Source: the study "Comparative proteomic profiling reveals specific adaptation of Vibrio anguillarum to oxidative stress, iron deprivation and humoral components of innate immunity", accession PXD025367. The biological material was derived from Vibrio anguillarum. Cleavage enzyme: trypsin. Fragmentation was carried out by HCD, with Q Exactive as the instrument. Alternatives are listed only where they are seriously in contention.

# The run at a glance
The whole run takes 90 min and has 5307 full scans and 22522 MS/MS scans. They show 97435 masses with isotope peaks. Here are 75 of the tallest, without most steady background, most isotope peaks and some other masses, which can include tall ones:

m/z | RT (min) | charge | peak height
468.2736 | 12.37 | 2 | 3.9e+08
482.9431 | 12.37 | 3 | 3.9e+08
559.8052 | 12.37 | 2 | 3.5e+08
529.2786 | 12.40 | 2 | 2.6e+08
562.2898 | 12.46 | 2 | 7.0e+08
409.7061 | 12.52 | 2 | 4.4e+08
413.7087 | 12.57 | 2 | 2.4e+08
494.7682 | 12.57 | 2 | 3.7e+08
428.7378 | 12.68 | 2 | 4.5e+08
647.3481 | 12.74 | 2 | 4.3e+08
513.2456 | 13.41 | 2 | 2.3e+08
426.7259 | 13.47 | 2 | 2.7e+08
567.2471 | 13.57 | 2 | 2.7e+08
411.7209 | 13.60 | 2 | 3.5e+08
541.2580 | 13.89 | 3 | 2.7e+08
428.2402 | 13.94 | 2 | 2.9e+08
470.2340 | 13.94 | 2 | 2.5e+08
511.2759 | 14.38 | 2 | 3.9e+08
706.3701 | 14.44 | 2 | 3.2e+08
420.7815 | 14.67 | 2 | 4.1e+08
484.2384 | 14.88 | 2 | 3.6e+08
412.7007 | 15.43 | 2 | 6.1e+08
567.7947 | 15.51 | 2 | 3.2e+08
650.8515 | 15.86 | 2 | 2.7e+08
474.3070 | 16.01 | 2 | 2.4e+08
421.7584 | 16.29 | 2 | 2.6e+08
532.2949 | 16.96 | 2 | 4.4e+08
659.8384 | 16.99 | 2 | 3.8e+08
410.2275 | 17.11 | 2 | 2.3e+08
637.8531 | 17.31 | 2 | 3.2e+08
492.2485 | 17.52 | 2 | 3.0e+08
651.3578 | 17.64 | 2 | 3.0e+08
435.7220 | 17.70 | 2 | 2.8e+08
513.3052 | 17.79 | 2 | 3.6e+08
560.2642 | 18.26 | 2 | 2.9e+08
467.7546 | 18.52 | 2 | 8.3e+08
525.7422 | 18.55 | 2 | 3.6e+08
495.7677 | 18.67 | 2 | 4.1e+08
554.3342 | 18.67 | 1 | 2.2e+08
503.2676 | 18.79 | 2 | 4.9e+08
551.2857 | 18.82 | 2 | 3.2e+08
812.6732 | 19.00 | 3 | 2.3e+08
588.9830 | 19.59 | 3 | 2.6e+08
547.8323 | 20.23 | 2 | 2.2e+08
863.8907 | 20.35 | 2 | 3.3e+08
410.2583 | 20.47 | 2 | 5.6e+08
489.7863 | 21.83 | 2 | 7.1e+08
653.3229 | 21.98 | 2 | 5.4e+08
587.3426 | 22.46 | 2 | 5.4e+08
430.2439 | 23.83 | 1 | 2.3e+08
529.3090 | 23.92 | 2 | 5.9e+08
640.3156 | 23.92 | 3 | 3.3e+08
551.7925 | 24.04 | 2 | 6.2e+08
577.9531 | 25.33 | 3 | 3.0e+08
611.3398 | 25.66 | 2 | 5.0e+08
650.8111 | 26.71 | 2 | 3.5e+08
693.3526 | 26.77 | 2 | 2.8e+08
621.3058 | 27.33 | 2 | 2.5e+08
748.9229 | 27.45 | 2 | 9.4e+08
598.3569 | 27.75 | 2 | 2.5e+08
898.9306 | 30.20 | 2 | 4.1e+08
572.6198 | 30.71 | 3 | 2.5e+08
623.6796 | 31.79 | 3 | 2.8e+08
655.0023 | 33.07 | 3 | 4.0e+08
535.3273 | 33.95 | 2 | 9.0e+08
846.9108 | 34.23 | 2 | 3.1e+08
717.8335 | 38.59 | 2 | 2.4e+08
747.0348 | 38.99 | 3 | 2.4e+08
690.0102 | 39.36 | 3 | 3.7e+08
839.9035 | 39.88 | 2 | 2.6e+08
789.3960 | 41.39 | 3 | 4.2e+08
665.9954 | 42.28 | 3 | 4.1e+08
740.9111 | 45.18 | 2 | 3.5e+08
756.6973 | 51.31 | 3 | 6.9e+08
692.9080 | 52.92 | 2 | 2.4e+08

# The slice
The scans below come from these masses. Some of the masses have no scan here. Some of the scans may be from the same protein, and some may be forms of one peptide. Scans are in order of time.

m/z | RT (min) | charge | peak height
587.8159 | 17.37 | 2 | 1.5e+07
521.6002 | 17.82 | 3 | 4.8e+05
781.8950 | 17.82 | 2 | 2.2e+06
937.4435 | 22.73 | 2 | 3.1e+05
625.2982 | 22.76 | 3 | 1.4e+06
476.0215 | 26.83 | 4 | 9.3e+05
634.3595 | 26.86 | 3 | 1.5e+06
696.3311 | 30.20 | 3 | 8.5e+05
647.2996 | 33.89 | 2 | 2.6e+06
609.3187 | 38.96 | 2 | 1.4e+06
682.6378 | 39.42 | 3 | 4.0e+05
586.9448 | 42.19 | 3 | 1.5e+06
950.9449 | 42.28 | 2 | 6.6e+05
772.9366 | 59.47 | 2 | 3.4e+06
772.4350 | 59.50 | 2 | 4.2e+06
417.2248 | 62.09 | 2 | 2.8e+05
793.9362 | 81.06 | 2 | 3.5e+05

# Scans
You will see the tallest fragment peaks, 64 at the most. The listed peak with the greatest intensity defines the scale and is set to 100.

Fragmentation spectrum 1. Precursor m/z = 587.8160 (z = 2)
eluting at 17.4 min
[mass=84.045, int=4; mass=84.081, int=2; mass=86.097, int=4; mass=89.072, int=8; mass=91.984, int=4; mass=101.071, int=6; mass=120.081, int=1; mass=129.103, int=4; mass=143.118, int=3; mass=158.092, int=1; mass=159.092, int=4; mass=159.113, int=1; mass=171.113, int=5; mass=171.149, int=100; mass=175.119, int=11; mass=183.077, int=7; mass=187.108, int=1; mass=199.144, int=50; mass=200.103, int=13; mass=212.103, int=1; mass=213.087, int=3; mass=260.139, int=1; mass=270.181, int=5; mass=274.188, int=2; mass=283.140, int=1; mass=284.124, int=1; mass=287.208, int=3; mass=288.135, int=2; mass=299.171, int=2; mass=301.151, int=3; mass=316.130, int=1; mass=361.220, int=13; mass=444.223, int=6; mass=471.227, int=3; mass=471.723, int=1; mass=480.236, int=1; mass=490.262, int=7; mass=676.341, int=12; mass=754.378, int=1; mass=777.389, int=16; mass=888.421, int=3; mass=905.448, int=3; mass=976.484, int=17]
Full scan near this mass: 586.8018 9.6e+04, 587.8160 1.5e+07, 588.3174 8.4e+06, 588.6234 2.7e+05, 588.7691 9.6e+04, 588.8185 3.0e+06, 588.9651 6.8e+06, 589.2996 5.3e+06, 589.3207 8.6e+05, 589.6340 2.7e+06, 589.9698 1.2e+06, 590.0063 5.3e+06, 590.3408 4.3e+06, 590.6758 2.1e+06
What it could be:
1. VVAQTWESVR	very strong, 99%
Source protein: L-ectoine synthase (ectC, A0ABD4QUU1)
Fragment assignments: 84.05: immonium E-H2O | 101.07: immonium Q | 143.12: VA-CO internal | 158.09: y1-NH3 | 159.09: immonium W | 159.11: SV-CO internal | 171.11: VA internal | 171.15: a2 | 175.12: y1 | 187.11: SV internal | 199.14: b2 | 200.10: AQ internal | 260.14: TW-CO internal | 270.18: b3 | 274.19: y2 | 283.14: AQT-H2O internal | 288.14: TW internal | 299.17: VAQ internal | 301.15: AQT internal | 316.13: WE internal | 361.22: y3 | 444.22: y7-H2O++ | 480.24: y8-NH3++ | 490.26: y4 | 676.34: y5 | 777.39: y6 | 888.42: y7-NH3 | 905.45: y7 | 976.48: y8

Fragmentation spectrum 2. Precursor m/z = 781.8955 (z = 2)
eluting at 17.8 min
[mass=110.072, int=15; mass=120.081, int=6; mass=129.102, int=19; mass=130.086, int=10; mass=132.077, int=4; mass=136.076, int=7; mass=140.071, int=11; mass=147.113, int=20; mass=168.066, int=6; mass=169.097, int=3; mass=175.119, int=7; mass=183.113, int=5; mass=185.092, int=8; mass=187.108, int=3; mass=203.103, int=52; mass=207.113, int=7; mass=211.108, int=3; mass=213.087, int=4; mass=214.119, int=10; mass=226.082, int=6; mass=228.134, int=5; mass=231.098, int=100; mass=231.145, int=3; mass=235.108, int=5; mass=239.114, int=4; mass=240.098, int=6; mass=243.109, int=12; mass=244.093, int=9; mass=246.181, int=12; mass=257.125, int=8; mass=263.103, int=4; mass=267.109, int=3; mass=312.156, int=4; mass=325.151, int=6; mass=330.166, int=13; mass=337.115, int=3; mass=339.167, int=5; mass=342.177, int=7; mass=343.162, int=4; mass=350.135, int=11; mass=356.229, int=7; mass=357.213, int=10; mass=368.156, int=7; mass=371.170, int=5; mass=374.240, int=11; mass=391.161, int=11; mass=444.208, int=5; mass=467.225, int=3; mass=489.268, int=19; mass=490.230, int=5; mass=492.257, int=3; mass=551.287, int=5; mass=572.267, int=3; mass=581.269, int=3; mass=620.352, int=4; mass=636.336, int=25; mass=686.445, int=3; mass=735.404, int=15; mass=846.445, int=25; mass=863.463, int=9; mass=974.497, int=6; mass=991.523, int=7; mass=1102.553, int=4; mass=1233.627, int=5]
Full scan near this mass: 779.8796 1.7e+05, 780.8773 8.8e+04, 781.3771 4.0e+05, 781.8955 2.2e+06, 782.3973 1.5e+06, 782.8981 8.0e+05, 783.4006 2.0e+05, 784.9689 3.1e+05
What it could be:
1. TEVNQQQVFDQVK	very strong, 99%
Source protein: Acyl carrier protein (acpP, A0A191W4U3)
Fragment assignments: 120.08: immonium F | 129.10: y1-H2O | 130.09: y1-NH3 | 147.11: y1 | 203.10: a2 | 213.09: b2-H2O | 214.12: VN internal | 228.13: QV internal | 231.10: b2 | 235.11: FD-CO internal | 243.11: NQ internal | 244.09: DQ internal | 246.18: y2 | 257.13: QQ internal | 263.10: FD internal | 312.16: b3-H2O | 325.15: EVN-H2O internal | 330.17: b3 | 342.18: VNQ internal | 343.16: EVN internal | 356.23: y3-H2O | 357.21: y3-NH3 | 371.17: NQQ internal | 374.24: y3 | 391.16: FDQ internal | 444.21: b4 | 489.27: y4 | 490.23: QVFD internal | 551.29: y9-H2O++ | 572.27: b5 | 636.34: y5 | 735.40: y6 | 863.46: y7 | 974.50: y8-NH3 | 991.52: y8 | 1102.55: y9-NH3 | 1233.63: y10

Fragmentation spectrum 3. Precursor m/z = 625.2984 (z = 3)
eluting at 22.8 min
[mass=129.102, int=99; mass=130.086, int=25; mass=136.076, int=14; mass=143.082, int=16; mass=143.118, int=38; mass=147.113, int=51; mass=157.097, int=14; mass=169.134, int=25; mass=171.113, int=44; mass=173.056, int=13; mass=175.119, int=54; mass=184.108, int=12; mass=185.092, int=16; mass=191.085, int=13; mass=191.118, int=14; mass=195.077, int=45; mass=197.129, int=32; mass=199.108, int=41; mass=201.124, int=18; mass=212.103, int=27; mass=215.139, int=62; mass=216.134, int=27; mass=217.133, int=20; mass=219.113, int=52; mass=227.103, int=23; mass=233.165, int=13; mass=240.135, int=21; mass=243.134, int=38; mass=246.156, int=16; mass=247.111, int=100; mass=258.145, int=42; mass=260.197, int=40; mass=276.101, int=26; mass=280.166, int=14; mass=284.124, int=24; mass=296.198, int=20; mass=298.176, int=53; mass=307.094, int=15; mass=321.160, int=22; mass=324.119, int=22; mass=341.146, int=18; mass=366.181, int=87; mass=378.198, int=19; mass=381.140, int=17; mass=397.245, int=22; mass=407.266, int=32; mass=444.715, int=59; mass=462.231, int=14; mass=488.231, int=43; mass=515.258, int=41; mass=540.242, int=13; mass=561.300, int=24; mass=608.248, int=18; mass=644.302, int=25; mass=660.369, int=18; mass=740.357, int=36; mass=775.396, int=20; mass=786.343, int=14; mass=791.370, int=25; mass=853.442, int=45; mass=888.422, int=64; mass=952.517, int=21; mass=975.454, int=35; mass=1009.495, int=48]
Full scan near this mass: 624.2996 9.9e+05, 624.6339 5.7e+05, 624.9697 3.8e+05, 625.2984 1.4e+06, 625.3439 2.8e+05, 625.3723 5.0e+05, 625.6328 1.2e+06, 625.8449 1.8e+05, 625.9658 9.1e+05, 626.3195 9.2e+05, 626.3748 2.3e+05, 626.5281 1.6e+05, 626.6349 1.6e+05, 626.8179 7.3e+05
What it could be:
1. NPEGIAM[Oxidation]GISPFEHGSSK	strong, 85%
Fragment assignments: 129.10: y1-H2O | 130.09: y1-NH3 | 147.11: y1 | 184.11: a2 | 195.08: b2-NH3 | 212.10: b2 | 216.13: y2-H2O | 240.14: GIS-H2O internal | 258.15: GIS internal | 276.10: AM[Oxidation]G internal | 280.17: ISP-H2O internal | 284.12: PEG internal | 298.18: ISP internal | 324.12: b3-NH3 | 341.15: b3 | 378.20: y4 | 381.14: b4-NH3 | 444.72: y8++ | 488.23: y9++ | 515.26: y5 | 644.30: y6 | 786.34: b8 | 791.37: y7 | 888.42: y8 | 975.45: y9

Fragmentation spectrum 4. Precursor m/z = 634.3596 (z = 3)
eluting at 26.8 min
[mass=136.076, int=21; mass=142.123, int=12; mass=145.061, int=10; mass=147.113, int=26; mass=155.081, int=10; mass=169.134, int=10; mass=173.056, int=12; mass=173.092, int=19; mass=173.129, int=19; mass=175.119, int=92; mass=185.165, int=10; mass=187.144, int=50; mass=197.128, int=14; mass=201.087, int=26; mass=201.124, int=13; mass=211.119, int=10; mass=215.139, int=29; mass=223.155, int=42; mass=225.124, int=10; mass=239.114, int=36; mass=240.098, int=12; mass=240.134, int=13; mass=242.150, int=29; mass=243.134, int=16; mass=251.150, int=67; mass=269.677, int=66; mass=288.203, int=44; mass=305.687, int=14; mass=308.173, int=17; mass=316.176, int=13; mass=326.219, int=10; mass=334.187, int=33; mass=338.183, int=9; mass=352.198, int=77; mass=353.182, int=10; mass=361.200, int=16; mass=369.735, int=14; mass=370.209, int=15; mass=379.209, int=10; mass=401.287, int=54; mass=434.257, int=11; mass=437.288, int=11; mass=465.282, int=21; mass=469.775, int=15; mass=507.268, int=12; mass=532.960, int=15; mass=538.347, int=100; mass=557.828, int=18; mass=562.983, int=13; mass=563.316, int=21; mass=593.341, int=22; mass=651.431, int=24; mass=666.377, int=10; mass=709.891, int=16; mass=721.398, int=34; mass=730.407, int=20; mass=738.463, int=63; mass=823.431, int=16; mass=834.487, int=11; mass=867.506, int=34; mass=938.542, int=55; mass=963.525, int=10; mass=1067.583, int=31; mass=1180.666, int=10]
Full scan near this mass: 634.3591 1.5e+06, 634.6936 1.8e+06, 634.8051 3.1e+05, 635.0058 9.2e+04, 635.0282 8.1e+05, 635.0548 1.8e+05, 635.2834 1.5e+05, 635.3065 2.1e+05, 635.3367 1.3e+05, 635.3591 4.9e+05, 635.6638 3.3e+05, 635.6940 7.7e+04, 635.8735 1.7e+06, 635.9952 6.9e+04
What it could be:
1. LTHLQQLEAESIHILR	very strong, 99%
Source protein: Sulfate adenylyltransferase subunit 2 (cysD, A0AAW4ARF6)
Fragment assignments: 173.09: EA-CO internal | 173.13: SI-CO internal | 175.12: y1 | 187.14: a2 | 197.13: b2-H2O | 201.09: EA internal | 201.12: SI internal | 211.12: TH-CO internal | 215.14: b2 | 223.16: HL-CO internal | 225.12: LE-H2O internal | 239.11: TH internal | 242.15: LQ internal | 243.13: LE internal | 251.15: HL internal | 269.68: y4++ | 288.20: y2 | 326.22: y5++ | 334.19: b3-H2O | 338.18: SIH internal | 352.20: b3 | 361.20: b6++ | 369.74: y6++ | 370.21: LQQ internal | 379.21: HLQ internal | 401.29: y3 | 434.26: y7++ | 437.29: a4 | 465.28: b4 | 469.78: y8++ | 507.27: HLQQ internal | 538.35: y4 | 562.98: y14+++ | 563.32: y14+++ M+1 | 593.34: b5 | 651.43: y5 | 709.89: y12-H2O++ | 721.40: b6 | 738.46: y6 | 834.49: b7 | 867.51: y7 | 938.54: y8 | 963.53: b8 | 1067.58: y9 | 1180.67: y10

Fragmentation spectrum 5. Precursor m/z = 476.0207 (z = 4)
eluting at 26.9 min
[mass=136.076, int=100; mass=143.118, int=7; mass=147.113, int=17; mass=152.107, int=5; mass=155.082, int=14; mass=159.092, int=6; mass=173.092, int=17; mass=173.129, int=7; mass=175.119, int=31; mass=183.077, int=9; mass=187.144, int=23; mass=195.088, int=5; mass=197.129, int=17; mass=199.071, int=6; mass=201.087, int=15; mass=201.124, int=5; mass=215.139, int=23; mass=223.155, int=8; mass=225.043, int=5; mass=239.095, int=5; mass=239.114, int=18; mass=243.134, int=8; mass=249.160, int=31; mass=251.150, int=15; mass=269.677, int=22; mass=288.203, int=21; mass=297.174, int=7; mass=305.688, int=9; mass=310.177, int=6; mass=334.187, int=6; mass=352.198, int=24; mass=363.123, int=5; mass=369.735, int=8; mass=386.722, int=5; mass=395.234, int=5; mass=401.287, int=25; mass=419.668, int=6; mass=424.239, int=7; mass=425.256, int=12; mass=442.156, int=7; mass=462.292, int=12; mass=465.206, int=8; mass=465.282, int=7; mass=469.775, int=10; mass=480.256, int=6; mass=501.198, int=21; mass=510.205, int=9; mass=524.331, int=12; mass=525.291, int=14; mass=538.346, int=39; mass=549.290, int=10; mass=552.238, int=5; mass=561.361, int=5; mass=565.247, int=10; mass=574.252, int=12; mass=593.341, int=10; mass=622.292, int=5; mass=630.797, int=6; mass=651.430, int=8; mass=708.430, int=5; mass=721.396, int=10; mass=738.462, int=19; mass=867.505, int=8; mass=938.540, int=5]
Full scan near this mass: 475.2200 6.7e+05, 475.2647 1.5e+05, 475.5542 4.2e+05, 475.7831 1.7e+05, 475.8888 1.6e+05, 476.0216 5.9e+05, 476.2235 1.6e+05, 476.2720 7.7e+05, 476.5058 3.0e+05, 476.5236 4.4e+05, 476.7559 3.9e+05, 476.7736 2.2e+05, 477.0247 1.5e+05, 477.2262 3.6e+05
Same neutral mass as scan 4, in a different charge state and at about the same time. Shared peaks include scan 4's y4, y4++, y5, y6, y6++, y7, y8 and y8++.
What it could be:
1. LTHLQQLEAESIHILR	very strong, 99%
Source protein: Sulfate adenylyltransferase subunit 2 (cysD, A0AAW4ARF6)
Fragment assignments: 173.09: EA-CO internal | 173.13: SI-CO internal | 175.12: y1 | 183.08: EA-H2O internal | 187.14: a2 | 197.13: b2-H2O | 201.09: EA internal | 201.12: SI internal | 215.14: b2 | 223.16: HL-CO internal | 239.11: TH internal | 243.13: LE internal | 251.15: HL internal | 269.68: y4++ | 288.20: y2 | 297.17: b5++ | 334.19: b3-H2O | 352.20: b3 | 369.74: y6++ | 401.29: y3 | 465.28: b4 | 469.78: y8++ | 480.26: THLQ internal | 525.29: y9-H2O++ | 538.35: y4 | 593.34: b5 | 651.43: y5 | 721.40: b6 | 738.46: y6 | 867.51: y7 | 938.54: y8

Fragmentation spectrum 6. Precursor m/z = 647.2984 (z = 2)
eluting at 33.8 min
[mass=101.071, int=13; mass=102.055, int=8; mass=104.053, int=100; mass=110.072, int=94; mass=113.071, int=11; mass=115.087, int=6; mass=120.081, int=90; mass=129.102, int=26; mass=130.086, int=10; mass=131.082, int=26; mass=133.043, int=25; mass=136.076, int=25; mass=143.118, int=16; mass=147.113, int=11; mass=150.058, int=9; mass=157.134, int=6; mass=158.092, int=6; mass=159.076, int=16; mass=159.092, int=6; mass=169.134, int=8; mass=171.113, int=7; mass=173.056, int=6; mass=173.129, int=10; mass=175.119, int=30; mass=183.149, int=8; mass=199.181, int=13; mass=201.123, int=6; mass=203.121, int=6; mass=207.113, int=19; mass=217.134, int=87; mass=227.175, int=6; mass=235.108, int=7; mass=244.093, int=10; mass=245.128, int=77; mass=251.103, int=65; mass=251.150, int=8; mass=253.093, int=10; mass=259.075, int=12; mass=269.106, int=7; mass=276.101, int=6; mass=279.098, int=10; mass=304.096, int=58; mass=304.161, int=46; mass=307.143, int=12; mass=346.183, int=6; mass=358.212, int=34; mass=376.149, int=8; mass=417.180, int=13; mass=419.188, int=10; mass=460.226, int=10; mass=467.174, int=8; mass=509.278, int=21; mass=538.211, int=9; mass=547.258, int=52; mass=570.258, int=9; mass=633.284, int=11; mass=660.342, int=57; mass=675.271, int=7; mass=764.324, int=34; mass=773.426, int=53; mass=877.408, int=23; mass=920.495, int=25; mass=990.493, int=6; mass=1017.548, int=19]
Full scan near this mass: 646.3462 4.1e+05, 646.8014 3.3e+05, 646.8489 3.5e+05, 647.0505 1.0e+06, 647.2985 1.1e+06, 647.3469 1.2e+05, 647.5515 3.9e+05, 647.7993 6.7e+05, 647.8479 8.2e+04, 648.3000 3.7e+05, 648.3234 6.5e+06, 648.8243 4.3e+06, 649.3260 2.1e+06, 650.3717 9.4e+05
What it could be:
1. DGMLIMVDDER	very strong, 99%
Source protein: Sulfate adenylyltransferase subunit 2 (cysD, A0AAW4ARF6)
Fragment assignments: 102.06: immonium E | 104.05: immonium M | 158.09: y1-NH3 | 173.06: b2 | 175.12: y1 | 276.10: a3 | 304.10: b3 | 304.16: y2 | 417.18: b4 | 419.19: y3 | 633.28: y5 | 764.32: y6 | 877.41: y7 | 990.49: y8

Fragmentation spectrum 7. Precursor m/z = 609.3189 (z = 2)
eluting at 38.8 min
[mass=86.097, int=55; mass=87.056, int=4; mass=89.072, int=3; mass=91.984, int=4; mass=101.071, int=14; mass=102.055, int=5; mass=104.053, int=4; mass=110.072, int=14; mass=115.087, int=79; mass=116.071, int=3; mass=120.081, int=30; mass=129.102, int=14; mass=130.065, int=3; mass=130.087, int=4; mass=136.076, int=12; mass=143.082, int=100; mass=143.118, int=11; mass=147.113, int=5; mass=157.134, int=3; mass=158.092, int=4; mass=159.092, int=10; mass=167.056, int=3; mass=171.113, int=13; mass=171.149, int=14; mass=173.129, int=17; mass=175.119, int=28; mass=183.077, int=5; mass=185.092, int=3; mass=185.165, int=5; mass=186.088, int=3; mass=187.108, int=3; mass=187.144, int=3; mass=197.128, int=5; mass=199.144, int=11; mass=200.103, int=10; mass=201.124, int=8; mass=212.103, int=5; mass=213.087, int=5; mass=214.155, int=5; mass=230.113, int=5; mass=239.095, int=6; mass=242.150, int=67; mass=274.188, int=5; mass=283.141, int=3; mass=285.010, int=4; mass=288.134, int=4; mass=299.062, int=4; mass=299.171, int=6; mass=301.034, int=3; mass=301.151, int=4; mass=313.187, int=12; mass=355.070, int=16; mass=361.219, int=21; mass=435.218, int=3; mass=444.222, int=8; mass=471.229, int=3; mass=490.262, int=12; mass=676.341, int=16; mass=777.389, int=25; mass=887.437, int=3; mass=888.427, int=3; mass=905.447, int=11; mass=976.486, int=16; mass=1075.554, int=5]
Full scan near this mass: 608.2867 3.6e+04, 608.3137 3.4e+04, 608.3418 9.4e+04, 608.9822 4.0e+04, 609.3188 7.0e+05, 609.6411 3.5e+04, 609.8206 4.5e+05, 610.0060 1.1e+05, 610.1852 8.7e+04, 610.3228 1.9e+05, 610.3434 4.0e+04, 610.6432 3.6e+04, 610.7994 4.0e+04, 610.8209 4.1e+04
Relative to scan 1, the neutral mass is about 43.01 Da heavier. Shared peaks include that scan's y1, y2, y3, y4, y5, y6, y7 and y8. Moved by the same mass: scan 1's b2 to 242.15, b3 to 313.19.
What it could be:
1. [Carbamyl]-VVAQTWESVR	strong, 90%
Source protein: L-ectoine synthase (ectC, A0ABD4QUU1)
Fragment assignments: 101.07: immonium Q | 102.06: immonium E | 115.09: a1 | 143.08: b1 | 143.12: VA-CO internal | 158.09: y1-NH3 | 159.09: immonium W | 171.11: VA internal | 175.12: y1 | 187.11: SV internal | 200.10: AQ internal | 212.10: QT-H2O internal | 214.16: a2 | 230.11: QT internal | 242.15: b2 | 274.19: y2 | 283.14: AQT-H2O internal | 288.13: TW internal | 299.17: VAQ internal | 301.15: AQT internal | 313.19: b3 | 361.22: y3 | 444.22: y7-H2O++ | 490.26: y4 | 676.34: y5 | 777.39: y6 | 887.44: y7-H2O | 888.43: y7-NH3 | 905.45: y7 | 976.49: y8 | 1075.55: y9

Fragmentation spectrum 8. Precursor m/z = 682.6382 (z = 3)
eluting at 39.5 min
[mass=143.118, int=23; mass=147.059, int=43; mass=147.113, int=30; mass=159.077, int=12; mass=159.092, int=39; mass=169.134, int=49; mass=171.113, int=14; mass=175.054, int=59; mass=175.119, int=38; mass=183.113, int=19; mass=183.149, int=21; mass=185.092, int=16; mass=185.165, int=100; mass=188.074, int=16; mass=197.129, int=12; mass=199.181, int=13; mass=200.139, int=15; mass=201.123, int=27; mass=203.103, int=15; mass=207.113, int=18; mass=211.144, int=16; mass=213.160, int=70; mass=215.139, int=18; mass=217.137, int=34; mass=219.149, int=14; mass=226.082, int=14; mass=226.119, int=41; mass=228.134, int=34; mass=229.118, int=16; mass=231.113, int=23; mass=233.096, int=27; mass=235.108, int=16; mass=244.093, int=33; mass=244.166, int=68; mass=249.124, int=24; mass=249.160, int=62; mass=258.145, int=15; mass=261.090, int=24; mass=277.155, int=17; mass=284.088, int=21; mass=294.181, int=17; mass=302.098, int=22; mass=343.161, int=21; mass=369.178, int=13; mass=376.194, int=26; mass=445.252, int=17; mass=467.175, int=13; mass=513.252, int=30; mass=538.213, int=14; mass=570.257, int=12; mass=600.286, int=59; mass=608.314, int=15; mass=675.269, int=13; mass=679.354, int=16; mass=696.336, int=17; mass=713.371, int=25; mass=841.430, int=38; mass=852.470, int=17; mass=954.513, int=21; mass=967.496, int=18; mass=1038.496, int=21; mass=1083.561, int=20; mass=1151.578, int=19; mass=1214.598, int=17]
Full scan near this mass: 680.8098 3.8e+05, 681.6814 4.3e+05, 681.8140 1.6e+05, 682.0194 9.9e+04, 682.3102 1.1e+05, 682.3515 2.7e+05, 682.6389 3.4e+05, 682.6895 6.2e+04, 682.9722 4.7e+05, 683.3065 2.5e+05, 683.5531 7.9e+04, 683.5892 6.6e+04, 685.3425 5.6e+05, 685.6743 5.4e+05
What it could be: no confident match

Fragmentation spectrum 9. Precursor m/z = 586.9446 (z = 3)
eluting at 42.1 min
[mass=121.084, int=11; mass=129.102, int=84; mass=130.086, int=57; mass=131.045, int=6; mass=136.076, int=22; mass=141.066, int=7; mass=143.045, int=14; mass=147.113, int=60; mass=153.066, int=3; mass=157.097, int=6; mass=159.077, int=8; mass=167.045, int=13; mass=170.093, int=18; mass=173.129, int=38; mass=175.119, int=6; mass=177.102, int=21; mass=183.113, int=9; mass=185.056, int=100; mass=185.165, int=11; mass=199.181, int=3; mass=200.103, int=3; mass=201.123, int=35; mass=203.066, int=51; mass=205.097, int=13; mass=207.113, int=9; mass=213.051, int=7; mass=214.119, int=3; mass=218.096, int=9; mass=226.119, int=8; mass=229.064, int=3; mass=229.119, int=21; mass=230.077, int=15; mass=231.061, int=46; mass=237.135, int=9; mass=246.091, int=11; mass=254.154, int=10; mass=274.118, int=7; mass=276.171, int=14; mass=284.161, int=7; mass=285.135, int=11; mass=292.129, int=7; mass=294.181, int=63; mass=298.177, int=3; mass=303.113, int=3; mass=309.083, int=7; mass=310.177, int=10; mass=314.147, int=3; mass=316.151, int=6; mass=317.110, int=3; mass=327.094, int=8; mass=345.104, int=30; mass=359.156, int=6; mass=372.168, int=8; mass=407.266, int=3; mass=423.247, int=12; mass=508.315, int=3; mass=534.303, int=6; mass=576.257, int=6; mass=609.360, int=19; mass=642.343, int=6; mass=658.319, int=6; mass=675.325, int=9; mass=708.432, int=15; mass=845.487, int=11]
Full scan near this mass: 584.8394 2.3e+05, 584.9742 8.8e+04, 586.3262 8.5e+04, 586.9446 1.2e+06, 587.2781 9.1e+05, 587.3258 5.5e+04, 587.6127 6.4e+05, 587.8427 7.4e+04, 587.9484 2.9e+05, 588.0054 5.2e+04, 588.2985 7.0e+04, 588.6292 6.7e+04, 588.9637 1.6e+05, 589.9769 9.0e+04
What it could be:
1. DDNMGFSFHVTTIFK	very strong, 99%
Source protein: L-ectoine synthase (ectC, A0ABD4QUU1)
Fragment assignments: 129.10: y1-H2O | 130.09: y1-NH3 | 147.11: y1 | 203.07: a2 | 213.05: b2-H2O | 231.06: b2 | 274.12: GFS-H2O internal | 276.17: y2-H2O | 292.13: GFS internal | 294.18: y2 | 303.11: NMG internal | 317.11: a3 | 327.09: b3-H2O | 345.10: b3 | 372.17: SFH internal | 407.27: y3 | 423.25: y7++ | 508.32: y4 | 609.36: y5 | 642.34: y11++ | 708.43: y6 | 845.49: y7

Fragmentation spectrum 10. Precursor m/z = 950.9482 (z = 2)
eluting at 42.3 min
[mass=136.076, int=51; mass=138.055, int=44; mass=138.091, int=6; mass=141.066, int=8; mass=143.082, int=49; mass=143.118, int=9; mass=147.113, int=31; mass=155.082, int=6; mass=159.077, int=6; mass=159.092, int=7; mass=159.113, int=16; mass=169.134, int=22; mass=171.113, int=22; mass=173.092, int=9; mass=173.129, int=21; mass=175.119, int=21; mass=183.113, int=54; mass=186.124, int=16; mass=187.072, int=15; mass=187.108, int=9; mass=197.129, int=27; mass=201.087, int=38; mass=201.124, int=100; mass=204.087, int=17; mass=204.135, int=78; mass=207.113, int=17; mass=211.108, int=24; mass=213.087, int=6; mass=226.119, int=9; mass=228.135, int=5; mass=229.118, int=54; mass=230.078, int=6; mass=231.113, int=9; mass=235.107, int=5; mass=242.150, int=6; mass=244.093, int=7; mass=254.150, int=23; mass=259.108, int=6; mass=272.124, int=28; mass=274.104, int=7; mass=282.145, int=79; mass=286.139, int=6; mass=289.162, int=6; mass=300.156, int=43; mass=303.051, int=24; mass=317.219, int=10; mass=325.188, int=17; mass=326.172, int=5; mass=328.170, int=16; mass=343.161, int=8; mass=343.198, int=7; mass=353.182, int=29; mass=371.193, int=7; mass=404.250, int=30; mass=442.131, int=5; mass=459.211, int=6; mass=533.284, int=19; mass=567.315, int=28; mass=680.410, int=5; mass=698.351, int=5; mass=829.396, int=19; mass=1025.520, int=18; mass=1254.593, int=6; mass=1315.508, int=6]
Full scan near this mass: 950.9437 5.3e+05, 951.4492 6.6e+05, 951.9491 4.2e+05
What it could be:
1. EVAAEFDNPVMMYSIGK	very strong, 99%
Source protein: Sulfate adenylyltransferase subunit 2 (cysD, A0AAW4ARF6)
Fragment assignments: 136.08: immonium Y | 143.08: AA internal | 143.12: VA-CO internal | 147.11: y1 | 169.13: PV-CO internal | 171.11: VA internal | 173.09: AE-CO internal | 186.12: y2-H2O | 187.11: y2-NH3 | 197.13: PV internal | 201.09: AE internal | 201.12: a2 | 204.14: y2 | 211.11: b2-H2O | 229.12: b2 | 230.08: DN internal | 242.15: VAA internal | 272.12: AAE internal | 282.15: b3-H2O | 300.16: b3 | 317.22: y3 | 328.17: PVM internal | 343.20: a4 | 353.18: b4-H2O | 371.19: b4 | 404.25: y4 | 459.21: PVMM internal | 567.32: y5 | 698.35: y6 | 829.40: y7 | 1025.52: y9 | 1254.59: y11

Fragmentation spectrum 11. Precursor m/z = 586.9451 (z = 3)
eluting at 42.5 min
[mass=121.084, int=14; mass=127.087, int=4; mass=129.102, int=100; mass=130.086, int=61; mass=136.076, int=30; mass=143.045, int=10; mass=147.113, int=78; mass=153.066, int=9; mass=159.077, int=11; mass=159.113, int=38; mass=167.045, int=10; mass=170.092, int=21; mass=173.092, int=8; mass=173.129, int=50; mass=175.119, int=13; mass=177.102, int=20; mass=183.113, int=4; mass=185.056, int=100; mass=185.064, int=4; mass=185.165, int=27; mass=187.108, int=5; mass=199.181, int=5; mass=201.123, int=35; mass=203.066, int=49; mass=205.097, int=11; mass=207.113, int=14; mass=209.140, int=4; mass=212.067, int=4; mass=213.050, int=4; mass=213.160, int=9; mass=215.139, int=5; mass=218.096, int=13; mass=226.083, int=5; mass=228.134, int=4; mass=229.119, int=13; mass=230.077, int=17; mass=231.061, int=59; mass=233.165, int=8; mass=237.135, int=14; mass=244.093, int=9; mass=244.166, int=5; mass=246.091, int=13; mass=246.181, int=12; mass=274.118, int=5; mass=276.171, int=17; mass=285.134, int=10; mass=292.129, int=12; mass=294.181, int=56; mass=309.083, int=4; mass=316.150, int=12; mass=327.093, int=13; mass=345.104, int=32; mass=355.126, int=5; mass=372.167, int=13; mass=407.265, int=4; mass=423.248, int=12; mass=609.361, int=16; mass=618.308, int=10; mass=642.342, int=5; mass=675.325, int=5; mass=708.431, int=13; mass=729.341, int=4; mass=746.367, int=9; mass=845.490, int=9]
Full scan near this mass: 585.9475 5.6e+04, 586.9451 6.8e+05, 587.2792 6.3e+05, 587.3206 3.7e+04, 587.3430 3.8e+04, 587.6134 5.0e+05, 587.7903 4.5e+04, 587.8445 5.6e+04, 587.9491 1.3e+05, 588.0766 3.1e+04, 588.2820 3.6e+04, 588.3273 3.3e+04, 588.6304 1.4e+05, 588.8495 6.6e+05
Same precursor as scan 9 and at about the same time. Recurring here: that scan's y1, y2, y3, y5, y6, y7, y7++ and y11++.
What it could be:
1. DDNMGFSFHVTTIFK	very strong, 99%
Source protein: L-ectoine synthase (ectC, A0ABD4QUU1)
Fragment assignments: 129.10: y1-H2O | 130.09: y1-NH3 | 147.11: y1 | 203.07: a2 | 213.05: b2-H2O | 231.06: b2 | 274.12: GFS-H2O internal | 276.17: y2-H2O | 292.13: GFS internal | 294.18: y2 | 327.09: b3-H2O | 345.10: b3 | 372.17: SFH internal | 407.27: y3 | 423.25: y7++ | 609.36: y5 | 642.34: y11++ | 708.43: y6 | 845.49: y7

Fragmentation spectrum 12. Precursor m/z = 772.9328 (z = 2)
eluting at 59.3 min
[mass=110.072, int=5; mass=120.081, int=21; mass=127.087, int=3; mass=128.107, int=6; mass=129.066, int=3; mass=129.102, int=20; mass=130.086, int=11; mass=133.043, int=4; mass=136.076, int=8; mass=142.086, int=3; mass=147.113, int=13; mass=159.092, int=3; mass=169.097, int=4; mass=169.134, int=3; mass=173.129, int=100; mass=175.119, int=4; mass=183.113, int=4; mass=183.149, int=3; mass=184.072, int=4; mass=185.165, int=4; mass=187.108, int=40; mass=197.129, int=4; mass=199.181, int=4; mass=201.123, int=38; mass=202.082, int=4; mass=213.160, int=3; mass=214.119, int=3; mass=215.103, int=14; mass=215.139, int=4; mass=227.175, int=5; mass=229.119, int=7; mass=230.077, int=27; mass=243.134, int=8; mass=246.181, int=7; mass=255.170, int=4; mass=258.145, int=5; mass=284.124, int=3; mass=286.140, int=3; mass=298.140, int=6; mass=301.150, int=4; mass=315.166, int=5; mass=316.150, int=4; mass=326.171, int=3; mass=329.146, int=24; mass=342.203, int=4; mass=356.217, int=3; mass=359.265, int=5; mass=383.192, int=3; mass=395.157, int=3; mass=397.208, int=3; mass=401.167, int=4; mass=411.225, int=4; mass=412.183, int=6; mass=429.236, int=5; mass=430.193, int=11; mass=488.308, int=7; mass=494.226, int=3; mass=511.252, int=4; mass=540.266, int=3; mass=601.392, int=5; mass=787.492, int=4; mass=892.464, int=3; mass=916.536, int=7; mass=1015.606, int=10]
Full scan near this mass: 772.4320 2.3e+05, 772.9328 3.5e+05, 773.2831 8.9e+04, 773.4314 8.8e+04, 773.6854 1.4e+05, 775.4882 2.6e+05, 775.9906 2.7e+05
What it could be:
1. TVNDVVESVIELVK isolated at M+1	very strong, 99%
Source protein: Acyl carrier protein (acpP, A0A191W4U3)
Fragment assignments: 129.10: y1-H2O | 130.09: y1-NH3 | 147.11: y1 | 169.10: SV-H2O internal | 173.13: a2 | 183.11: b2-H2O | 185.17: VI-CO internal | 187.11: SV internal | 201.12: b2 | 202.08: ND-CO internal | 213.16: VI internal | 214.12: VN internal | 215.10: DV internal | 215.14: IE-CO internal | 229.12: VE internal | 230.08: ND internal | 243.13: IE internal | 246.18: y2 | 298.14: b3-NH3 | 315.17: b3 | 316.15: VES internal | 329.15: VND internal | 342.20: VIE internal | 356.22: IEL internal | 359.27: y3 | 412.18: b4-H2O | 429.24: ESVI internal | 430.19: b4 | 488.31: y4 | 511.25: b5-H2O | 601.39: y5 | 787.49: y7 | 916.54: y8 | 1015.61: y9

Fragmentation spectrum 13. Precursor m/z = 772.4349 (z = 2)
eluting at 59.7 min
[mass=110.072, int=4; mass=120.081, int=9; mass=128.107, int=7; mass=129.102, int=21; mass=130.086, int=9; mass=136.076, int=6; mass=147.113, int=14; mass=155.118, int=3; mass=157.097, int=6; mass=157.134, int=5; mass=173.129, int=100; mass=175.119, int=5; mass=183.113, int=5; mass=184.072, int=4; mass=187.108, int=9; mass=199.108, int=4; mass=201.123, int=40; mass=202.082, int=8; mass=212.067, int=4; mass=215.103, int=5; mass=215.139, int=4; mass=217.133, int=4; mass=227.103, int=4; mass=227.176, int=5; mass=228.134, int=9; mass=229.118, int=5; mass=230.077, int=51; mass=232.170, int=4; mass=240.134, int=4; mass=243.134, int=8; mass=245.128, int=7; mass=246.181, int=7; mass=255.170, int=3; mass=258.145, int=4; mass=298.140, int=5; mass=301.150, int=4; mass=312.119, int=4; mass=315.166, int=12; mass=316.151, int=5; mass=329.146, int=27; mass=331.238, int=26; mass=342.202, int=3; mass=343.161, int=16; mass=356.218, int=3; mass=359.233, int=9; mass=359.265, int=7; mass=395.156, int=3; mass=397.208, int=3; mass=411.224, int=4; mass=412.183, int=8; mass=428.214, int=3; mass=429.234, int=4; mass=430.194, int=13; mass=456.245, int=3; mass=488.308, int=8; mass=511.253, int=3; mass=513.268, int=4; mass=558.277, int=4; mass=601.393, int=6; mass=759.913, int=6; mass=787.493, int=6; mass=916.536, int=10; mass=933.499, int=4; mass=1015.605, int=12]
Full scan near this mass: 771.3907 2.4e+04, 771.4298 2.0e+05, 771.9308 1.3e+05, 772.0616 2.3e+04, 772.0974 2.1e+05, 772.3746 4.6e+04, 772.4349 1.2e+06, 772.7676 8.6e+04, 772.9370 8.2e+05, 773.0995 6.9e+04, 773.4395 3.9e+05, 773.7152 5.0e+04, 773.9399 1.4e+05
What it could be:
1. TVNDVVESVIELVK	very strong, 99%
Source protein: Acyl carrier protein (acpP, A0A191W4U3)
Fragment assignments: 129.10: y1-H2O | 130.09: y1-NH3 | 147.11: y1 | 173.13: a2 | 183.11: b2-H2O | 187.11: SV internal | 201.12: b2 | 202.08: ND-CO internal | 215.10: DV internal | 215.14: IE-CO internal | 229.12: VE internal | 230.08: ND internal | 243.13: IE internal | 246.18: y2 | 298.14: b3-NH3 | 315.17: b3 | 316.15: VES internal | 329.15: VND internal | 342.20: VIE internal | 356.22: IEL internal | 359.27: y3 | 412.18: b4-H2O | 428.21: VNDV internal | 429.23: ESVI internal | 430.19: b4 | 488.31: y4 | 511.25: b5-H2O | 601.39: y5 | 787.49: y7 | 916.54: y8 | 1015.61: y9

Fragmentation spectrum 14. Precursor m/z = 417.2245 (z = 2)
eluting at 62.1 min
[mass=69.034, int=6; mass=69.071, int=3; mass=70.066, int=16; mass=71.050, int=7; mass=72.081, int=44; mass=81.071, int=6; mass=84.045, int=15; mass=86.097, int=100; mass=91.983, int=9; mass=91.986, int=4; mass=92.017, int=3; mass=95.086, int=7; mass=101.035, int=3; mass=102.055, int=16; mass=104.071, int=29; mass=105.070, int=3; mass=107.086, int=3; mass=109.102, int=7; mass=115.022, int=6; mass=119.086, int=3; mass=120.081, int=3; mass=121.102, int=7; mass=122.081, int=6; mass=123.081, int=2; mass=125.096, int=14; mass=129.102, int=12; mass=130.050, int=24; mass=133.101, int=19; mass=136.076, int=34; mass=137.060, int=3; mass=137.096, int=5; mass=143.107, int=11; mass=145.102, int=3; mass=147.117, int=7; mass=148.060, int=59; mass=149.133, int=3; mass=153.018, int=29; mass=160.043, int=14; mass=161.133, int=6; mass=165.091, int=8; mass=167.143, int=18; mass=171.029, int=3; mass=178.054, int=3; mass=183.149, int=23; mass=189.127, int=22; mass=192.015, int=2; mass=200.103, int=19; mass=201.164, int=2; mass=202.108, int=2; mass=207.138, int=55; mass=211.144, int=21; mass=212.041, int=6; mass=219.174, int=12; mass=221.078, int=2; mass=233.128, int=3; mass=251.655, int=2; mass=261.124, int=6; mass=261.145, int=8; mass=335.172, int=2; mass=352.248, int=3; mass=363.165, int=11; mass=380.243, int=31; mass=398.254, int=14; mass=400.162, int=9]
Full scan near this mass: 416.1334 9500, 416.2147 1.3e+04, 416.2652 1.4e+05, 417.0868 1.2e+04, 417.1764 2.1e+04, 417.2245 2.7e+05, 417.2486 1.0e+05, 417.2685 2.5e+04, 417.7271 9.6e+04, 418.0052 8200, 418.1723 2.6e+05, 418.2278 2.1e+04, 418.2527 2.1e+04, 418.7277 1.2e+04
What it could be:
1. [Carbamyl]-GVYPIIE	strong, 90%
Source protein: L-ectoine synthase (ectC, A0ABD4QUU1)
Fragment assignments: 70.07: immonium P | 72.08: immonium V | 84.05: immonium E-H2O | 86.10: immonium L/I | 101.04: b1 | 102.06: immonium E | 130.05: y1-H2O | 136.08: immonium Y | 148.06: y1 | 200.10: b2 | 261.15: y2 | 335.17: a3 | 363.17: b3

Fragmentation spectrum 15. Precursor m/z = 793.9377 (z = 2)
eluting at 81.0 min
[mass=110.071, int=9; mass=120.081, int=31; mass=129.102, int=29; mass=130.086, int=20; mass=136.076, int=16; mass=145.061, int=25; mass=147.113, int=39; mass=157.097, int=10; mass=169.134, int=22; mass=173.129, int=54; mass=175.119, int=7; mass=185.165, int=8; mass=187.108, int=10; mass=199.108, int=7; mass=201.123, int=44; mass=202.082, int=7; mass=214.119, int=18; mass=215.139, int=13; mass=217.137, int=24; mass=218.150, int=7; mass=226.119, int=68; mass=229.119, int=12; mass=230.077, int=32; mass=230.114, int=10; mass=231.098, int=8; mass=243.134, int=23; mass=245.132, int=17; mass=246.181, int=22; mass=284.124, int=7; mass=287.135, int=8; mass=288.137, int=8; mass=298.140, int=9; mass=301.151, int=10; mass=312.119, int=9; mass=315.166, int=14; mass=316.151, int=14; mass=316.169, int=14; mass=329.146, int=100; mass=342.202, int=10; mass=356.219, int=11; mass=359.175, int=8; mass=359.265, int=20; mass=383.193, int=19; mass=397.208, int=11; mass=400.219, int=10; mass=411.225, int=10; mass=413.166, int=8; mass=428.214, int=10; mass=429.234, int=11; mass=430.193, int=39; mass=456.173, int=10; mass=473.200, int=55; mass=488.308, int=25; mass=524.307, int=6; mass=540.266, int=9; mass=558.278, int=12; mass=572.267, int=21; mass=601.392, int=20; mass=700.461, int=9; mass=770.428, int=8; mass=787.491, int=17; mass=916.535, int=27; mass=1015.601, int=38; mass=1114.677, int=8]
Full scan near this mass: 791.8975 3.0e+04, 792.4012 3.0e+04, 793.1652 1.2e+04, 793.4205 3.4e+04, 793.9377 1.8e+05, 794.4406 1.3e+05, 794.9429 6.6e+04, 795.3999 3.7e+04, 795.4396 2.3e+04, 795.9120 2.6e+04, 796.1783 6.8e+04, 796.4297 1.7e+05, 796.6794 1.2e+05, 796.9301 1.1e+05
What it could be:
1. [Carbamyl]-TVNDVVESVIELVK	weak, 40%
Source protein: Acyl carrier protein (acpP, A0A191W4U3), if the peptide is right
Fragment assignments: 129.10: y1-H2O | 130.09: y1-NH3 | 145.06: b1 | 147.11: y1 | 226.12: b2-H2O | 246.18: y2 | 298.14: VES-H2O internal | 316.15: VES internal | 329.15: VND internal | 342.20: VIE internal | 356.22: IEL internal | 359.27: y3 | 428.21: VNDV internal | 429.23: ESVI internal | 456.17: b4-NH3 | 473.20: b4 | 488.31: y4 | 572.27: b5 | 601.39: y5 | 700.46: y6 | 787.49: y7 | 916.54: y8 | 1015.60: y9 | 1114.68: y10

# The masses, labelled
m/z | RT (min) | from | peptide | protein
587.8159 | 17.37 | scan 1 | VVAQTWESVR | ectC
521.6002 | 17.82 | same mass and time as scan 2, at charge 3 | TEVNQQQVFDQVK | acpP
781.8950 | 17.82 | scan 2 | TEVNQQQVFDQVK | acpP
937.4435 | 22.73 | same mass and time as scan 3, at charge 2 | NPEGIAM[Oxidation]GISPFEHGSSK | -
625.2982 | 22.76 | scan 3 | NPEGIAM[Oxidation]GISPFEHGSSK | -
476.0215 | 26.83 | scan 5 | LTHLQQLEAESIHILR | cysD
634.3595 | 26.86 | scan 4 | LTHLQQLEAESIHILR | cysD
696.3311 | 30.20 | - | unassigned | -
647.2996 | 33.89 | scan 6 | DGMLIMVDDER | cysD
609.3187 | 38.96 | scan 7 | [Carbamyl]-VVAQTWESVR | ectC
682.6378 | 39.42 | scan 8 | unassigned | -
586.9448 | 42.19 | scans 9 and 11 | DDNMGFSFHVTTIFK | ectC
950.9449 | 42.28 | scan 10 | EVAAEFDNPVMMYSIGK | cysD
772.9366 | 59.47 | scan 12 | TVNDVVESVIELVK isolated at M+1 | acpP
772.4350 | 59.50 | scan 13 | TVNDVVESVIELVK | acpP
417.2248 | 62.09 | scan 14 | [Carbamyl]-GVYPIIE | ectC
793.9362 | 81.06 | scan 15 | [Carbamyl]-TVNDVVESVIELVK (only a guess) | acpP, if the peptide is right

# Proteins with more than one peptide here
- Scans 1, 7, 9, 11 and 14: 3 peptides of L-ectoine synthase (ectC, A0ABD4QUU1). These scans cover residues 16-25, 30-44 and 122-128 of its 128 residues.
- Scans 2, 12 and 13: 2 peptides of Acyl carrier protein (acpP, A0A191W4U3). These scans cover residues 2-14 and 70-83 of its 85 residues. Scan 15 may belong here too.
- Scans 4, 5, 6 and 10: 3 peptides of Sulfate adenylyltransferase subunit 2 (cysD, A0AAW4ARF6). These scans cover residues 8-40 and 222-232 of its 304 residues.